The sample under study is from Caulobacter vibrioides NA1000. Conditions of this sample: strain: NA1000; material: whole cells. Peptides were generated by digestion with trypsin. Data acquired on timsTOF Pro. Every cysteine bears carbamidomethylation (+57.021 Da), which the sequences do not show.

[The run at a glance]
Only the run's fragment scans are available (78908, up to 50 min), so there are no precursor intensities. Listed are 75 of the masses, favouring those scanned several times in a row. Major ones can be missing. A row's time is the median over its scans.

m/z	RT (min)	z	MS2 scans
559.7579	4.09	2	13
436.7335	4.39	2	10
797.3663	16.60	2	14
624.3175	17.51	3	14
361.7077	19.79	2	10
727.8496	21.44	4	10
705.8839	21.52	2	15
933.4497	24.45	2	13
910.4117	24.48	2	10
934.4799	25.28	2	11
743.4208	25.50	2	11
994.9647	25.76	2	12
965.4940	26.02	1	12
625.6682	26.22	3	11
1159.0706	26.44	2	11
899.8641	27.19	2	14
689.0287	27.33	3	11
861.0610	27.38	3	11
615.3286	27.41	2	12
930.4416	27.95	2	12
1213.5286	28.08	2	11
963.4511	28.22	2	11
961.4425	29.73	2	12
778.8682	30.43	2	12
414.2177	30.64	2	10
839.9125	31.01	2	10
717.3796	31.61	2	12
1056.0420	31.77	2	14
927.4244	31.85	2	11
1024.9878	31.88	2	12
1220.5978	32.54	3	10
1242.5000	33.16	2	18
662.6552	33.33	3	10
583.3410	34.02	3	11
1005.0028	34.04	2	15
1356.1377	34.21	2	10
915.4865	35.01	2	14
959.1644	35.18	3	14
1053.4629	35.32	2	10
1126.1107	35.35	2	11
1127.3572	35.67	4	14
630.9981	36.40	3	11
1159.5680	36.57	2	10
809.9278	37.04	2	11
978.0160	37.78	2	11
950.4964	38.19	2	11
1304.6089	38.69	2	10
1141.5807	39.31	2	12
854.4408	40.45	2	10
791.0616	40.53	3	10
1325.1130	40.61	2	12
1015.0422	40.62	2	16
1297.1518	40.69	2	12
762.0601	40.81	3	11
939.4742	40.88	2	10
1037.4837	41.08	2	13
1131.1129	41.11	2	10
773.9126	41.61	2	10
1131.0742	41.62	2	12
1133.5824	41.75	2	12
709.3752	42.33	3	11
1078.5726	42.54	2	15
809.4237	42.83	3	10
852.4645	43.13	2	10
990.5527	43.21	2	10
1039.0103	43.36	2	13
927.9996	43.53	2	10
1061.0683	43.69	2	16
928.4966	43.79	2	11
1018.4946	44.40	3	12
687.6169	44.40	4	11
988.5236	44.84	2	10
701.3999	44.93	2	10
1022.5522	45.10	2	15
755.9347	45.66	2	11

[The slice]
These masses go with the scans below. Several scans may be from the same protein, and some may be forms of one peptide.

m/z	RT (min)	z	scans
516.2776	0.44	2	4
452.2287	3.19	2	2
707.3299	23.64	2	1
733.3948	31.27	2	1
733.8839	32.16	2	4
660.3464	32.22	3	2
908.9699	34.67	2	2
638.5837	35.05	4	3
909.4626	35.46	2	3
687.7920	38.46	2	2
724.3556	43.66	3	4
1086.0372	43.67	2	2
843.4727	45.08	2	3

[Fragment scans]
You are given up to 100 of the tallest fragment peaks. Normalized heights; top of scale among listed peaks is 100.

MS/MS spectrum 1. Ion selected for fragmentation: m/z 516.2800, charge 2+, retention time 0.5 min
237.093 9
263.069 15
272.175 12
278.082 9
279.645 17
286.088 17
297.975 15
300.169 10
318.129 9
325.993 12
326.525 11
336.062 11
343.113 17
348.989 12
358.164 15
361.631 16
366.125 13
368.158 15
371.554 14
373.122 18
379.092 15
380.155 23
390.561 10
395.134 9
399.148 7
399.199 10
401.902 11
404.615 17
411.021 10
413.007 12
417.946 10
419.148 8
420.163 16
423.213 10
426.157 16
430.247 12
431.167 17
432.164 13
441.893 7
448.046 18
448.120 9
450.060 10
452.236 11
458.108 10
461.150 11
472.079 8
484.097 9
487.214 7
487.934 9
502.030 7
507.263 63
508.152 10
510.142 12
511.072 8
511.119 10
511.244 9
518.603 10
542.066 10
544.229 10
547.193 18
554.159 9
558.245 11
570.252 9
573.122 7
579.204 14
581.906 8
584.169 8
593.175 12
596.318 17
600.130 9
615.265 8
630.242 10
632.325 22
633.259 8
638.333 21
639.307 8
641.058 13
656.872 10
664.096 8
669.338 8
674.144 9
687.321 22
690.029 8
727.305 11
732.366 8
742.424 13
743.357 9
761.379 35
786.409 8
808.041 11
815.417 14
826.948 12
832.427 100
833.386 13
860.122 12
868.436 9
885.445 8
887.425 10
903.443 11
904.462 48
Peak labels: y6 at 632.33 | y7 +E at 761.38 | y8 +A at 832.43 | y9 +A at 903.44 | y9^2 at 452.24 | b7 at 743.36 | b9 +AA at 885.45 | b5-17 at 511.24 | b6-18 at 638.33 | b6-17 at 639.31 | b8-17^2 at 399.20 | p-18^2 at 507.26
Peptide call: KAAEQQSAAK
Confidence: very likely
From: Membrane protein insertase YidC (yidC, B8H1E8)

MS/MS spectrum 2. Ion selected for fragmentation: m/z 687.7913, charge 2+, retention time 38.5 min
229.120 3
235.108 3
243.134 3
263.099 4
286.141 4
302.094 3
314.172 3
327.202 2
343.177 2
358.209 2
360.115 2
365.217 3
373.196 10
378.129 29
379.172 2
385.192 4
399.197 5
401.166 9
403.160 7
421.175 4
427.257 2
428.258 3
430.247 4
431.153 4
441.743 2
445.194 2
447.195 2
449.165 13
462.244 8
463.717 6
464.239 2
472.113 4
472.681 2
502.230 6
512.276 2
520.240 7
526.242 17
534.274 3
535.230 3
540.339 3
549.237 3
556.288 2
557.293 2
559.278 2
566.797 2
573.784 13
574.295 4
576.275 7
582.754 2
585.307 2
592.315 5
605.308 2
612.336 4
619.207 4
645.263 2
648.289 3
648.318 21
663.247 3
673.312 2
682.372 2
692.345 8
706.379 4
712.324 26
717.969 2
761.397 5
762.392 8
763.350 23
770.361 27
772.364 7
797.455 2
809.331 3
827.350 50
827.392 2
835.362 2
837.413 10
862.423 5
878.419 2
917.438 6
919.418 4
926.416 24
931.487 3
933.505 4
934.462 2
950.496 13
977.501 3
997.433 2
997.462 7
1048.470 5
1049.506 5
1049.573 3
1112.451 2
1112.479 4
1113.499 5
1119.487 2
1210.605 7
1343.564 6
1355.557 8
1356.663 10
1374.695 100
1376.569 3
Peak labels: y4 at 526.24 | y5 +W at 712.32 | y6 +D at 827.35 | y7 +V at 926.42 | y7^2 at 463.72 | y8 +A at 997.46 | y9 +D at 1112.48 | b2 +FD at 263.10 | b3 +D at 378.13 | b4 +A at 449.17 | y4-64 at 462.24 | y6-64 at 763.35 | y6-18 at 809.33 | y7-64 at 862.42 | b3-18 at 360.12 | b4-18 at 431.15 | a2 at 235.11 | DAV internal at 286.14 | DDAV internal at 401.17
Peptide call: FDDAVDWGM[Oxidation]FR
Confidence: near certain
From: Membrane protein insertase YidC (yidC, B8H1E8)

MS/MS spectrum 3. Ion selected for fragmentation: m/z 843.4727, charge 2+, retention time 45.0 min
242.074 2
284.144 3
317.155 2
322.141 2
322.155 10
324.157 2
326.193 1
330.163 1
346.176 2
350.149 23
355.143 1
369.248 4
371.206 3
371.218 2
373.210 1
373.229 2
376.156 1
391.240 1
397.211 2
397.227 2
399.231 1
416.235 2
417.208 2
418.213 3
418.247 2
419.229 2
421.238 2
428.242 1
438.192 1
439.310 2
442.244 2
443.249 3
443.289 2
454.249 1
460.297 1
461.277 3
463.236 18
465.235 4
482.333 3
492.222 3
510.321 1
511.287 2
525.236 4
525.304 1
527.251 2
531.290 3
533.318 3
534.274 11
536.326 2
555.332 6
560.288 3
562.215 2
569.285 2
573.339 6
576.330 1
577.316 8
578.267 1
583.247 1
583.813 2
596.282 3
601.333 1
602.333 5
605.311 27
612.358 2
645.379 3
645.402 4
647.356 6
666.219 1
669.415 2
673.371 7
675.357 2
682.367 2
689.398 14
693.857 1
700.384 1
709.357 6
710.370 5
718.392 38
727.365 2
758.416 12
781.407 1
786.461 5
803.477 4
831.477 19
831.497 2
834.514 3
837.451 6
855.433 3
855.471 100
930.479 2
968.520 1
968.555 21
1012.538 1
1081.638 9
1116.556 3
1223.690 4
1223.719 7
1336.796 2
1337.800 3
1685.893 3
Peak labels: y5 at 573.34 | y7 +GQ at 758.42 | y8 +P at 855.47 | y8^2 at 428.24 | y9 +I at 968.56 | y10 +L at 1081.64 | y12 +AA at 1223.72 | y12^2 at 612.36 | y13 +L at 1336.80 | b2 +YW at 350.15 | b3 +L at 463.24 | b4 +A at 534.27 | b5 +A at 605.31 | b6 +L at 718.39 | b7 +I at 831.48 | b6-18 at 700.38 | a2 at 322.16 | a5 at 577.32 | LAAL internal at 369.25 | WLA internal at 371.21 | WLAA internal at 442.24 | PGQNQA internal at 596.28 | y13 M+1 at 1337.80
Peptide call: YWLAALIPGQNQAIK
Confidence: near certain
From: Membrane protein insertase YidC (yidC, B8H1E8)

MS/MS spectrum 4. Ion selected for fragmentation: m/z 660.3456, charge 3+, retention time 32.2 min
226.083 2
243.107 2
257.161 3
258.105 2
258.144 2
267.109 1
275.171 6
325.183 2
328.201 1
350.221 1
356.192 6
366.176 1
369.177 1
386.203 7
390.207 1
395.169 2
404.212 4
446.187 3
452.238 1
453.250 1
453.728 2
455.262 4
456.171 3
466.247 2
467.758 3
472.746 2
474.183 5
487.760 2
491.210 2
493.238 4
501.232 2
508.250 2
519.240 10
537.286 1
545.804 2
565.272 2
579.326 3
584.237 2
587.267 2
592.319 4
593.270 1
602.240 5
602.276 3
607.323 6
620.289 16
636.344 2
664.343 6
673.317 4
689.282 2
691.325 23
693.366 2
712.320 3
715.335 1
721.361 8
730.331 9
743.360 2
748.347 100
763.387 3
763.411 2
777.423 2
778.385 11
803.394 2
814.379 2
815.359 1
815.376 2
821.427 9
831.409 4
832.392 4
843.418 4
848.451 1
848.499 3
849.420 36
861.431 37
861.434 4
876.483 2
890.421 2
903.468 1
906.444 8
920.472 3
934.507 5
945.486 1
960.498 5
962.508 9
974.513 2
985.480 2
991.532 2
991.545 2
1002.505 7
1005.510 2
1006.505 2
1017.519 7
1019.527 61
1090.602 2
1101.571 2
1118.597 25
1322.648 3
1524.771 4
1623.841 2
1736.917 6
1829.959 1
Peak labels: y2 +QK at 275.17 | y3 +E at 404.21 | y4 +D at 519.24 | y5 +T at 620.29 | y6 +A at 691.33 | y7 +G at 748.35 | y8 +L at 861.43 | y9 +V at 960.50 | y10 +G at 1017.52 | y15 at 1524.77 | y16 +V at 1623.84 | y17 +I at 1736.92 | b2 +NQ at 243.11 | b3 +I at 356.19 | b4 +V at 455.26 | b5 +H at 592.32 | b6 +E at 721.36 | b7 +G at 778.39 | b8 +A at 849.42 | b9 +I at 962.51 | b10 +G at 1019.53 | b11 +V at 1118.60 | y2-18 at 257.16 | y2-17 at 258.14 | y3-18 at 386.20 | y4-18 at 501.23 | y5-18 at 602.28 | y6-18 at 673.32 | y7-18 at 730.33 | y8-18 at 843.42 | b2-17 at 226.08 | b8-18 at 831.41 | b8-17 at 832.39 | b9-17 at 945.49 | b9-18^2 at 472.75 | b10-17 at 1002.51 | b11-17 at 1101.57 | b13-17^2 at 636.34 | a3 at 328.20 | a6 at 693.37 | a8 at 821.43 | a9 at 934.51 | a10 at 991.53 | a11 at 1090.60 | HE internal at 267.11 | IVH internal at 350.22 | VHE internal at 366.18 | HEGA internal at 395.17 | TDEQ internal at 474.18
Peptide call: NQIVHEGAIGVLGATDEQK
Confidence: near certain
From: Membrane protein insertase YidC (yidC, B8H1E8)

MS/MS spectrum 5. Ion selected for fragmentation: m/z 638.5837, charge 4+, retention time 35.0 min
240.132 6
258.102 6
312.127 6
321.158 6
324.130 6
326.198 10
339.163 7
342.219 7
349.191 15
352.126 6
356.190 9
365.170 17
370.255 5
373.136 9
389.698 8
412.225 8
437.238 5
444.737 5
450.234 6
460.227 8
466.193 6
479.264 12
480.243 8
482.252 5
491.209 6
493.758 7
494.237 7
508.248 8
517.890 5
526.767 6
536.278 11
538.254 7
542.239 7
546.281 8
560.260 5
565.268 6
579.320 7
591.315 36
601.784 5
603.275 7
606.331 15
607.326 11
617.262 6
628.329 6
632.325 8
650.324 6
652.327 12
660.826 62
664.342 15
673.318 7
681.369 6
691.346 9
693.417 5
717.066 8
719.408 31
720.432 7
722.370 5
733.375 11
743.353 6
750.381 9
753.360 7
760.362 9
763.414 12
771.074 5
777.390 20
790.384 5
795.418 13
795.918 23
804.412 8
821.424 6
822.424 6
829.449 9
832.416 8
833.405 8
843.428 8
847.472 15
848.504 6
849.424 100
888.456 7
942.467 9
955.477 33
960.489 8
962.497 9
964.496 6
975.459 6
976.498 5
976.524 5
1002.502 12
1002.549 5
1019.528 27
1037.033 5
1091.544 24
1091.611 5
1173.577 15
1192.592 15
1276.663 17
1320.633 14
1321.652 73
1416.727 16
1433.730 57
Compared with scan 4, the neutral mass is about 572.29 Da heavier. Shared peaks include scan 4's b3, b8, b9 and b10. Moved by the same mass: that scan's y2 to 847.47 (y7 here), y3 to 976.52 (y8 here), y4 to 1091.54 (y9 here), y5 to 1192.59 (y10 here), y7 to 1320.63 (y12 here).
Peak labels: y3 +MAK at 349.19 | y5 +LE at 591.32 | y6 +K at 719.41 | y7 +Q at 847.47 | y8 +E at 976.52 | y9 +D at 1091.54 | y9^2 at 546.28 | y10 +T at 1192.59 | y11^2 +A at 632.33 | y12 +G at 1320.63 | y12^2 at 660.83 | y13 +L at 1433.73 | y15^2 +GV at 795.42 | b3 +NQI at 356.19 | b7^2 at 389.70 | b8 +A at 849.42 | b9 +I at 962.50 | b10 +G at 1019.53 | y4-18 at 460.23 | y7-18 at 829.45 | y8-17^2 at 480.24 | y13-17 at 1416.73 | y16-17^2 at 843.43 | b3-17 at 339.16 | b7-18 at 760.36 | b10-17 at 1002.50 | b15-17^2 at 722.37 | a8 at 821.42 | HEG internal at 324.13 | DEQ internal at 373.14 | IVHE internal at 479.26 | y15^2 M+1 at 795.92 | a8 M+1 at 822.42
Peptide call: NQIVHEGAIGVLGATDEQKLEMAK
Confidence: near certain
From: Membrane protein insertase YidC (yidC, B8H1E8)

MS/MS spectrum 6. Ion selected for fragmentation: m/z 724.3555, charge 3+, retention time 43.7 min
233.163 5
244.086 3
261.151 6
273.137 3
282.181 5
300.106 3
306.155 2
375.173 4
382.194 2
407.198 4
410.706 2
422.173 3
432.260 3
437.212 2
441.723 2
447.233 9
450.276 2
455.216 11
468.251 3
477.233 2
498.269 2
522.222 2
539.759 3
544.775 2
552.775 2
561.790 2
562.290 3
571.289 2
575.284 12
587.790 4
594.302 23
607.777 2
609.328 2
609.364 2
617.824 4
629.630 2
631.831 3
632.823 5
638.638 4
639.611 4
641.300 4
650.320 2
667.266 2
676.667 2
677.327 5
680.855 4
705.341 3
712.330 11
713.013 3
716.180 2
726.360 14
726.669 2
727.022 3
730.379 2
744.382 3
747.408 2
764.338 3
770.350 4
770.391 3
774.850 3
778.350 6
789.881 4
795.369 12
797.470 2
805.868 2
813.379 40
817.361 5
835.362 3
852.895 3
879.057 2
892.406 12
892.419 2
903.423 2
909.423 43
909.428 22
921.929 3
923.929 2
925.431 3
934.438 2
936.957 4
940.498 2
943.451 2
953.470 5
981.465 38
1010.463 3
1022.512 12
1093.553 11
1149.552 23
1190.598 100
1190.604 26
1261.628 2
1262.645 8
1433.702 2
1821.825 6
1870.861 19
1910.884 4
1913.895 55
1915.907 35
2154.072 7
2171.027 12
Peak labels: y2 +NK at 261.15 | y3 +W at 447.23 | y4 +F at 594.30 | y6 +WE at 909.43 | y6^2 at 455.22 | y7 +I at 1022.51 | y8 +A at 1093.55 | y9 +P at 1190.60 | y10 +A at 1261.63 | y12^2 +TP at 730.38 | b5 at 641.30 | b6 +A at 712.33 | b7 +T at 813.38 | b7^2 at 407.20 | b9 +PA at 981.47 | b10^2 +P at 539.76 | b11 +A at 1149.55 | b11^2 at 575.28 | b12 +I at 1262.65 | b12^2 at 631.83 | b16 at 1910.88 | y5-18 at 705.34 | y6-17 at 892.41 | b7-18 at 795.37 | b8-18 at 892.42 | a9 at 953.47 | PAI internal at 282.18
Peptide call: KYEYGATPAPAIWEFWNK
Confidence: very likely
Runners-up: KYEFGSTPAPAIWEFWNK (long shot)
From: Membrane protein insertase YidC (yidC, B8H1E8)

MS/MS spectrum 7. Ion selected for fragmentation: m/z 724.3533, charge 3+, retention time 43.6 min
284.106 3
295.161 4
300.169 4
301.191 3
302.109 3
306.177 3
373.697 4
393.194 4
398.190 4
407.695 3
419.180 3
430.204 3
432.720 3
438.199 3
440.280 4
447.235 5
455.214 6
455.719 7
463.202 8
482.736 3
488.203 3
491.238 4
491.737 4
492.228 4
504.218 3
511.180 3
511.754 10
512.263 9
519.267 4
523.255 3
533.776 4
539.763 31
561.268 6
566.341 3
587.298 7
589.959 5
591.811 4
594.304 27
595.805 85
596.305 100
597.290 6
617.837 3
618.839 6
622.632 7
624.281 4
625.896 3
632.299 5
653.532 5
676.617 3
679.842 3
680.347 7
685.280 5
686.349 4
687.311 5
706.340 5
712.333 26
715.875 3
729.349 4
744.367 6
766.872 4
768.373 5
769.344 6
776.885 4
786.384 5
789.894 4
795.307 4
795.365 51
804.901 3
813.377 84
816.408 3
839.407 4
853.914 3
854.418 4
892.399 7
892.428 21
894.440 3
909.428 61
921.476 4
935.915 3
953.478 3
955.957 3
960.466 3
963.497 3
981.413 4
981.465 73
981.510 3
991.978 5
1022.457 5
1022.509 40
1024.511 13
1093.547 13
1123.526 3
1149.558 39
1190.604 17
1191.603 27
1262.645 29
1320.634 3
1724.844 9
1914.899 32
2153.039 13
The same precursor as scan 6 and at about the same time. Shared peaks include scan 6's b12, y3, y4, y6, y6^2, y7, y8 and y9.
Peak labels: y3 +WNK at 447.24 | y4 +F at 594.30 | y6 +WE at 909.43 | y6^2 at 455.21 | y7 +I at 1022.51 | y7^2 at 511.75 | y8 +A at 1093.55 | y9 +P at 1190.60 | y9^2 at 595.81 | y11^2 +PA at 679.84 | b6 at 712.33 | b7 +T at 813.38 | b8^2 +P at 455.72 | b9 +A at 981.47 | b9^2 at 491.24 | b10^2 +P at 539.76 | b11 +A at 1149.56 | b12 +I at 1262.65 | b15 +WEF at 1724.84 | b16^2 +W at 955.96 | y3-17 at 430.20 | y6-17 at 892.40 | y9-17^2 at 587.30 | b7-18 at 795.37 | b7-18^2 at 398.19 | b8-18 at 892.43 | b15-18^2 at 853.91 | b15-17^2 at 854.42 | a9 at 953.48 | IW internal at 300.17 | PAIWEF internal at 744.37 | b9^2 M+1 at 491.74 | y9^2 M+1 at 596.31
Peptide call: KYEYGATPAPAIWEFWNK
Confidence: toss-up
Runners-up: KYEFGSTPAPAIWEFWNK (toss-up)
From: Membrane protein insertase YidC (yidC, B8H1E8), if the peptide is right

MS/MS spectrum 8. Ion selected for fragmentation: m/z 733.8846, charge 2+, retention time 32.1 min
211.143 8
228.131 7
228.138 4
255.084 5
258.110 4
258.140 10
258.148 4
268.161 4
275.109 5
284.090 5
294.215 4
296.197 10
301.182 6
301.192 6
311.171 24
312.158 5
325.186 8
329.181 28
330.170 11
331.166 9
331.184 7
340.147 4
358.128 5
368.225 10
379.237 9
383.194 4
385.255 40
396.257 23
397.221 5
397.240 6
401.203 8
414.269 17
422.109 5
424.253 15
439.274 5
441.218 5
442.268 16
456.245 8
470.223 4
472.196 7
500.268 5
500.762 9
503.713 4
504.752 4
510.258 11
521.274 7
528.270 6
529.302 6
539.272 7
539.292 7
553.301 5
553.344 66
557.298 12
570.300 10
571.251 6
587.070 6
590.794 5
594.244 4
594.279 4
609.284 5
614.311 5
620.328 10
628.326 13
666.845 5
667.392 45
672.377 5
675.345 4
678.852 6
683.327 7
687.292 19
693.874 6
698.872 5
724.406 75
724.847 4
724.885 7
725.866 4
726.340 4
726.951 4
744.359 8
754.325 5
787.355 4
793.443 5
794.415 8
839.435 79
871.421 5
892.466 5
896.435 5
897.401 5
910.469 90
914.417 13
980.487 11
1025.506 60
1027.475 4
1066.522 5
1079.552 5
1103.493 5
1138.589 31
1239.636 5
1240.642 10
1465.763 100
Peak labels: y3 +PLR at 385.26 | y5 +PA at 553.34 | y6 +N at 667.39 | y7 +G at 724.41 | y8 +N[Deamidated] at 839.44 | y9 +A at 910.47 | y10 +D at 1025.51 | y11 +L at 1138.59 | y12 +T at 1239.64 | y12^2 at 620.33 | b3 +AGV at 228.13 | b4 +T at 329.18 | b5 +L at 442.27 | b6 +D at 557.30 | b7 +A at 628.33 | b10 +N[Deamidated]GN at 914.42 | y3-17 at 368.23 | y4-17 at 439.27 | b4-18 at 311.17 | b5-18 at 424.25 | b6-18 at 539.29 | b8-17 at 726.34 | b10-17 at 897.40 | a5 at 414.27 | p-18^2 at 724.89 | PL internal at 211.14 | TLDA internal at 401.20
Peptide call: AGVTLDAN[Deamidated]GNPAPLR
Confidence: near certain
From: Membrane protein insertase YidC (yidC, B8H1E8)

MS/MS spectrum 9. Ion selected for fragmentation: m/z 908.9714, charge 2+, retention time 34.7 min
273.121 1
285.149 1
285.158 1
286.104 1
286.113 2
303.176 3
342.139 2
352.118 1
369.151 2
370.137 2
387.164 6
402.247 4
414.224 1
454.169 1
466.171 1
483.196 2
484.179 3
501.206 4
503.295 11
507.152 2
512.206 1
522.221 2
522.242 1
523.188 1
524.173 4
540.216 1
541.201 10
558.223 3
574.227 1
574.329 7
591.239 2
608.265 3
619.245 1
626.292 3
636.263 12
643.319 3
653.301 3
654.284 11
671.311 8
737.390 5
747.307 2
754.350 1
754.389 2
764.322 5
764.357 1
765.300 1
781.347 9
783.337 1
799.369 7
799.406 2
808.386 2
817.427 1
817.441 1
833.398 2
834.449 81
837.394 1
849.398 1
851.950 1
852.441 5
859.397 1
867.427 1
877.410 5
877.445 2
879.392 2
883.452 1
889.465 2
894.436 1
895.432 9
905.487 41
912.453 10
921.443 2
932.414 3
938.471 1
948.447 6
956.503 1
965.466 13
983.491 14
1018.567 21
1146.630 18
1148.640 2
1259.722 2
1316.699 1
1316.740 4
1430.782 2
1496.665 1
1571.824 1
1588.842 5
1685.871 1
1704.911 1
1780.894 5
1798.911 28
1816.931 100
Peak labels: y2 +QR at 303.18 | y3 +V at 402.25 | y4 +T at 503.30 | y5 +A at 574.33 | y6 +Y at 737.39 | y7 +P at 834.45 | y8 +A at 905.49 | y9 +L at 1018.57 | y10 +Q at 1146.63 | y11 +L at 1259.72 | y12 +G at 1316.74 | y13 +N at 1430.78 | y15 +GT at 1588.84 | y16^2 +N at 851.95 | b3 +NNG at 286.11 | b4 +T at 387.16 | b5 +N at 501.21 | b6 +G at 558.22 | b7 +L at 671.31 | b8 +Q at 799.37 | b9 +L at 912.45 | b10 +A at 983.49 | y7-17 at 817.43 | y15-17 at 1571.82 | y16-17 at 1685.87 | b4-18 at 369.15 | b4-17 at 370.14 | b5-18 at 483.20 | b5-17 at 484.18 | b6-18 at 540.22 | b6-17 at 541.20 | b7-18 at 653.30 | b7-17 at 654.28 | b9-18 at 894.44 | b9-17 at 895.43 | a7 at 643.32 | p at 1816.93 | NGT internal at 273.12 | NGL internal at 285.16
Peptide call: NNGTNGLQLAPYATVQR
Confidence: near certain
From: Membrane protein insertase YidC (yidC, B8H1E8)

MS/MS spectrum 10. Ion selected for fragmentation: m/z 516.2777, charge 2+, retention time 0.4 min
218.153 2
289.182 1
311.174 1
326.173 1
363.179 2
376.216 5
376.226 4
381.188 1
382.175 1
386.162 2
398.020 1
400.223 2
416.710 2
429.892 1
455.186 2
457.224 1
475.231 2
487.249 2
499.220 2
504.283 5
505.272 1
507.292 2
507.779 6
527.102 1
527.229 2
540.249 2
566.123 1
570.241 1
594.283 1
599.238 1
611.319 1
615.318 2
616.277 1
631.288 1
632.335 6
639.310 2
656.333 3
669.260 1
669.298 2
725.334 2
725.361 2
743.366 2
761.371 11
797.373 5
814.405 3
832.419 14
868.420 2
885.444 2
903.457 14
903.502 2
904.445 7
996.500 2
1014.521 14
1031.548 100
Same precursor as scan 1 and at about the same time. The peaks in common include scan 1's b7, b9, y6, y7, y8 and y9.
Peak labels: y2 +AK at 218.15 | y3 +A at 289.18 | y4 +S at 376.22 | y5 +Q at 504.28 | y6 +Q at 632.34 | y7 +E at 761.37 | y7^2 at 381.19 | y8 +A at 832.42 | y8^2 at 416.71 | y9 +A at 903.46 | b4 at 400.22 | b6 +QQ at 656.33 | b7 +S at 743.37 | b8 +A at 814.41 | b9 +A at 885.44 | y5-17 at 487.25 | y6-17 at 615.32 | b6-17 at 639.31 | b7-18 at 725.36 | b7-18^2 at 363.18 | b8-17 at 797.37 | b9-17 at 868.42 | p at 1031.55
Peptide call: KAAEQQSAAK
Confidence: near certain
From: Membrane protein insertase YidC (yidC, B8H1E8)

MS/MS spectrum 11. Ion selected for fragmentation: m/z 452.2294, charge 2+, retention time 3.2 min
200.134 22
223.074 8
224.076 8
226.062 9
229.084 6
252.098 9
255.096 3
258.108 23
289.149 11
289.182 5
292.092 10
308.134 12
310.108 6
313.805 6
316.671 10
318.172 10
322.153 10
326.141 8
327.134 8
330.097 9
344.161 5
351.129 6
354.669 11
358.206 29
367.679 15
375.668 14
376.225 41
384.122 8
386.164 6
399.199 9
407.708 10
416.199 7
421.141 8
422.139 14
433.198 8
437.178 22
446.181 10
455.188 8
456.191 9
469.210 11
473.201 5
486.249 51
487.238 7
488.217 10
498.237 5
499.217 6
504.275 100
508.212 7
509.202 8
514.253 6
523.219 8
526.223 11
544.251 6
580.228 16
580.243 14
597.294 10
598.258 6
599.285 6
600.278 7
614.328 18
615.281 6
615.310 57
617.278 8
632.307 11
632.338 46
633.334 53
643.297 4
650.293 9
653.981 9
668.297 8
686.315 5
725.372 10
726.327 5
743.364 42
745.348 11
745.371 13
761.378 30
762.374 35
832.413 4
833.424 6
Against scan 10, the neutral mass is about 128.10 Da lighter. Shared peaks include scan 10's y3, y4, y5, y6, y7 and y8. Moved by the same mass: scan 10's b7 to 615.28 (b6 here), b8 to 686.32 (b7 here).
Peak labels: y3 +AAK at 289.18 | y4 +S at 376.23 | y5 +Q at 504.28 | y6 +Q at 632.34 | y6^2 at 316.67 | y7 +E at 761.38 | y8 +A at 832.41 | b6 at 615.28 | b7 +A at 686.32 | y4-18 at 358.21 | y6-18 at 614.33 | y6-17 at 615.31 | y7-18 at 743.36 | y8-18^2 at 407.71 | b6-17 at 598.26 | b7-18 at 668.30 | EQQ internal at 386.16 | EQQS internal at 473.20
Peptide call: AAEQQSAAK
Confidence: near certain
From: Membrane protein insertase YidC (yidC, B8H1E8)

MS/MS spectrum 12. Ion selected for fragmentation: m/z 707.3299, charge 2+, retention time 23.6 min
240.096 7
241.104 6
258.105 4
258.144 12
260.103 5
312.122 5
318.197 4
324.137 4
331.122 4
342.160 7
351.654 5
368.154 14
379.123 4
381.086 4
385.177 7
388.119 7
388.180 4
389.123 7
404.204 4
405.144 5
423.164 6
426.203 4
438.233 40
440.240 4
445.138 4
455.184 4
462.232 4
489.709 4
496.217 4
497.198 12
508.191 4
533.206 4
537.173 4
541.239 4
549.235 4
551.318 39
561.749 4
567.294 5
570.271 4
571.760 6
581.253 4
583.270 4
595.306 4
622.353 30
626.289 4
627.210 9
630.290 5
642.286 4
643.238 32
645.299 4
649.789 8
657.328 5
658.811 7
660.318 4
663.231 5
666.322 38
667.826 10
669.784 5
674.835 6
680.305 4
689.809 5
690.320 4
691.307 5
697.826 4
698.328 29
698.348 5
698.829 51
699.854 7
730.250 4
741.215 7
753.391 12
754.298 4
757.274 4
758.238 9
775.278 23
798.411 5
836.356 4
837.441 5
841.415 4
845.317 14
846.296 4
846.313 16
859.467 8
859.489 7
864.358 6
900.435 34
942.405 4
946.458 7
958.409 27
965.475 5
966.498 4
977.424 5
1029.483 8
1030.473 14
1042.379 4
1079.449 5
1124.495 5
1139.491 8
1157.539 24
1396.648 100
Peak labels: y3 +YQK at 438.23 | y4 +L at 551.32 | y5 +A at 622.35 | y6 +M at 753.39 | y7 +M[Oxidation] at 900.44 | y8 +E at 1029.48 | y9 +Q at 1157.54 | b3 +QQQ at 385.18 | b9 at 1139.49 | y2-17 at 258.14 | y8-64 at 965.48 | y9-18^2 at 570.27 | b2-17 at 240.10 | b3-17 at 368.15 | b4-18 at 496.22 | b4-17 at 497.20 | b5-18 at 643.24 | b6-17 at 775.28 | b7-18 at 845.32 | b7-17 at 846.31 | b8-18 at 958.41 | p-18^2 at 698.33 | p-17^2 at 698.83 | QEM[Oxidation] internal at 405.14 | QQEM[Oxidation] internal at 533.21
Peptide call: QQQEM[Oxidation]MALYQK
Confidence: very likely
From: Membrane protein insertase YidC (yidC, B8H1E8)

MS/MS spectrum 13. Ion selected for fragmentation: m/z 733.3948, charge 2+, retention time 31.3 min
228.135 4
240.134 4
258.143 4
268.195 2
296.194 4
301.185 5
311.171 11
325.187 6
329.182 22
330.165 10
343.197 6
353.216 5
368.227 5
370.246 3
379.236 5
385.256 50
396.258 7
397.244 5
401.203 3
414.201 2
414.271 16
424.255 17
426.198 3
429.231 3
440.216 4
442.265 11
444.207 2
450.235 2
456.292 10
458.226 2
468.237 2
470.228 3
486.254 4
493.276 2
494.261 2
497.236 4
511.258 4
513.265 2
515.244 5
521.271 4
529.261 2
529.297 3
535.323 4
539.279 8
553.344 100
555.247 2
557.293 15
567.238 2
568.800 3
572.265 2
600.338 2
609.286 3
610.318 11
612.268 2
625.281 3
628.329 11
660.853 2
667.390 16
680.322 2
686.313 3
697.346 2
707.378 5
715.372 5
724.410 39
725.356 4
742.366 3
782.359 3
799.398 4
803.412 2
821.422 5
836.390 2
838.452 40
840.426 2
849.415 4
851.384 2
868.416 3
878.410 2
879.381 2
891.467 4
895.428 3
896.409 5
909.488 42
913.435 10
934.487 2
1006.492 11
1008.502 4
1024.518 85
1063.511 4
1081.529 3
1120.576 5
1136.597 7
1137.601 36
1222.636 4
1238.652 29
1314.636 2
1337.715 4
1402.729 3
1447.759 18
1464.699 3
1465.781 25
Against scan 8, the neutral mass is about 0.98 Da lighter. Shared peaks include that scan's b4, b5, b6, b7, y3, y5, y6 and y7. Moved by the same mass: scan 8's b10 to 913.44, y8 to 838.45, y9 to 909.49, y10 to 1024.52, y11 to 1137.60.
Peak labels: y3 +PLR at 385.26 | y4 +A at 456.29 | y5 +P at 553.34 | y6 +N at 667.39 | y7 +G at 724.41 | y8 +N at 838.45 | y9 +A at 909.49 | y10 +D at 1024.52 | y11 +L at 1137.60 | y12 +T at 1238.65 | y13 +V at 1337.72 | b3 +AGV at 228.14 | b4 +T at 329.18 | b5 +L at 442.27 | b6 +D at 557.29 | b7 +A at 628.33 | b8 +N at 742.37 | b9 +G at 799.40 | b10 +N at 913.44 | b12 +PA at 1081.53 | y3-17 at 368.23 | y7-17 at 707.38 | y8-17 at 821.42 | y11-17 at 1120.58 | y13-17^2 at 660.85 | b4-18 at 311.17 | b5-18 at 424.26 | b6-18 at 539.28 | b7-18 at 610.32 | b9-17 at 782.36 | b10-18 at 895.43 | b10-17 at 896.41 | b12-18 at 1063.51 | a4 at 301.19 | a5 at 414.27 | a6 at 529.30 | a7 at 600.34 | p at 1465.78 | GVT-18 internal at 240.13 | GVT internal at 258.14 | TLD internal at 330.17 | PAPL internal at 379.24 | TLDA internal at 401.20 | LDAN internal at 414.20 | VTLD internal at 429.23
Peptide call: AGVTLDANGNPAPLR
Confidence: near certain
From: Membrane protein insertase YidC (yidC, B8H1E8)

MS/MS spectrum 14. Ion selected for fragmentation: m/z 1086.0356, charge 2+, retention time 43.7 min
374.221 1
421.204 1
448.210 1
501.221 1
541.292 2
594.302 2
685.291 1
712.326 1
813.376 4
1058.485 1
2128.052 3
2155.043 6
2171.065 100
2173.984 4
Peak labels: y4 at 594.30 | b3 +KYE at 421.20 | b6 +YGA at 712.33 | b7 +T at 813.38 | p at 2171.07
Peptide call: KYEYGATPAPAIWEFWNK
Confidence: long shot
Runners-up: KYEFGSTPAPAIWEFWNK (long shot)
From: Membrane protein insertase YidC (yidC, B8H1E8), if the peptide is right

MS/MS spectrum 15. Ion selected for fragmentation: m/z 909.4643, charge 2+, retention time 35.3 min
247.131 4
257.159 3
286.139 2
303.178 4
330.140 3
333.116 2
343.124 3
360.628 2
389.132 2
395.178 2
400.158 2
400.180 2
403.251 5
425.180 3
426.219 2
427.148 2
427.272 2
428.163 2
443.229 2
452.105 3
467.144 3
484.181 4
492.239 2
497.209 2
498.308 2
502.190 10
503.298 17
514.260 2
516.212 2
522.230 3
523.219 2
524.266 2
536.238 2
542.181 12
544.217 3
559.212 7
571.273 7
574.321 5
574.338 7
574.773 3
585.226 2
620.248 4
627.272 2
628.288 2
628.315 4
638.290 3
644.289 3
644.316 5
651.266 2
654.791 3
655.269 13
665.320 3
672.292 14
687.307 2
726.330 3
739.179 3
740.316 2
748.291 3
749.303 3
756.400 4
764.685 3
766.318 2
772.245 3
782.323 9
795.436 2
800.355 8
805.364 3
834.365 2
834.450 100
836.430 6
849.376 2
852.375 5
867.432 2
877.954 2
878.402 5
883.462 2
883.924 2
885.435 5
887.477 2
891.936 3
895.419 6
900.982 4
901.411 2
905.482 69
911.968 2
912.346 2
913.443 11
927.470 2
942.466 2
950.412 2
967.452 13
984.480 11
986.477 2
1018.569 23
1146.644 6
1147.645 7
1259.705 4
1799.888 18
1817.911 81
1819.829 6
Compared with scan 9, the neutral mass is about 0.99 Da heavier. Shared peaks include scan 9's y2, y4, y5, y7, y8, y9, y10 and y11. Shifted by that mass: that scan's b5 to 502.19, b6 to 559.21, b7 to 672.29, b8 to 800.36, b9 to 913.44.
Peak labels: y2 +QR at 303.18 | y4 +TV at 503.30 | y5 +A at 574.34 | y7 +PY at 834.45 | y8 +A at 905.48 | y9 +L at 1018.57 | y10 +Q at 1146.64 | y11 +L at 1259.71 | b5 at 502.19 | b6 +G at 559.21 | b7 +L at 672.29 | b8 +Q at 800.36 | b9 +L at 913.44 | b10 +A at 984.48 | y8-18 at 887.48 | b5-18 at 484.18 | b6-17 at 542.18 | b7-17 at 655.27 | b9-18 at 895.42 | b10-17 at 967.45 | p at 1817.91 | GTNG internal at 330.14 | y10 M+1 at 1147.65
Peptide call: NN[Deamidated]GTNGLQLAPYATVQR
Confidence: likely
Runners-up: NNGTN[Deamidated]GLQLAPYATVQR (long shot); N[Deamidated]NGTNGLQLAPYATVQR (long shot)
From: Membrane protein insertase YidC (yidC, B8H1E8)

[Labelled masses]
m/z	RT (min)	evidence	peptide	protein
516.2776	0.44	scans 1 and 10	KAAEQQSAAK	yidC
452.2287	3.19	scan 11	AAEQQSAAK	yidC
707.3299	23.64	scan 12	QQQEM[Oxidation]MALYQK	yidC
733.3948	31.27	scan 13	AGVTLDANGNPAPLR	yidC
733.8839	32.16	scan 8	AGVTLDAN[Deamidated]GNPAPLR	yidC
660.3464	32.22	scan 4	NQIVHEGAIGVLGATDEQK	yidC
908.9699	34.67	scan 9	NNGTNGLQLAPYATVQR	yidC
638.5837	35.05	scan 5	NQIVHEGAIGVLGATDEQKLEMAK	yidC
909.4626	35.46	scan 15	NN[Deamidated]GTNGLQLAPYATVQR (site uncertain)	yidC
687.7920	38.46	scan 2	FDDAVDWGM[Oxidation]FR	yidC
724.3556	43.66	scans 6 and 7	KYEYGATPAPAIWEFWNK	yidC
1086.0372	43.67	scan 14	KYEYGATPAPAIWEFWNK (only a guess)	yidC, if the peptide is right
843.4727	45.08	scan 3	YWLAALIPGQNQAIK	yidC

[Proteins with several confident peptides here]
- Scans 1, 2, 3, 4, 5, 6, 8, 9, 10, 11, 12, 13 and 15: 10 peptides of Membrane protein insertase YidC (yidC, B8H1E8). These scans cover residues 42-66, 195-211, 221-244, 270-284, 333-350, 358-368 and 438-448 of its 615 residues. Scans 7 and 14 may belong here too.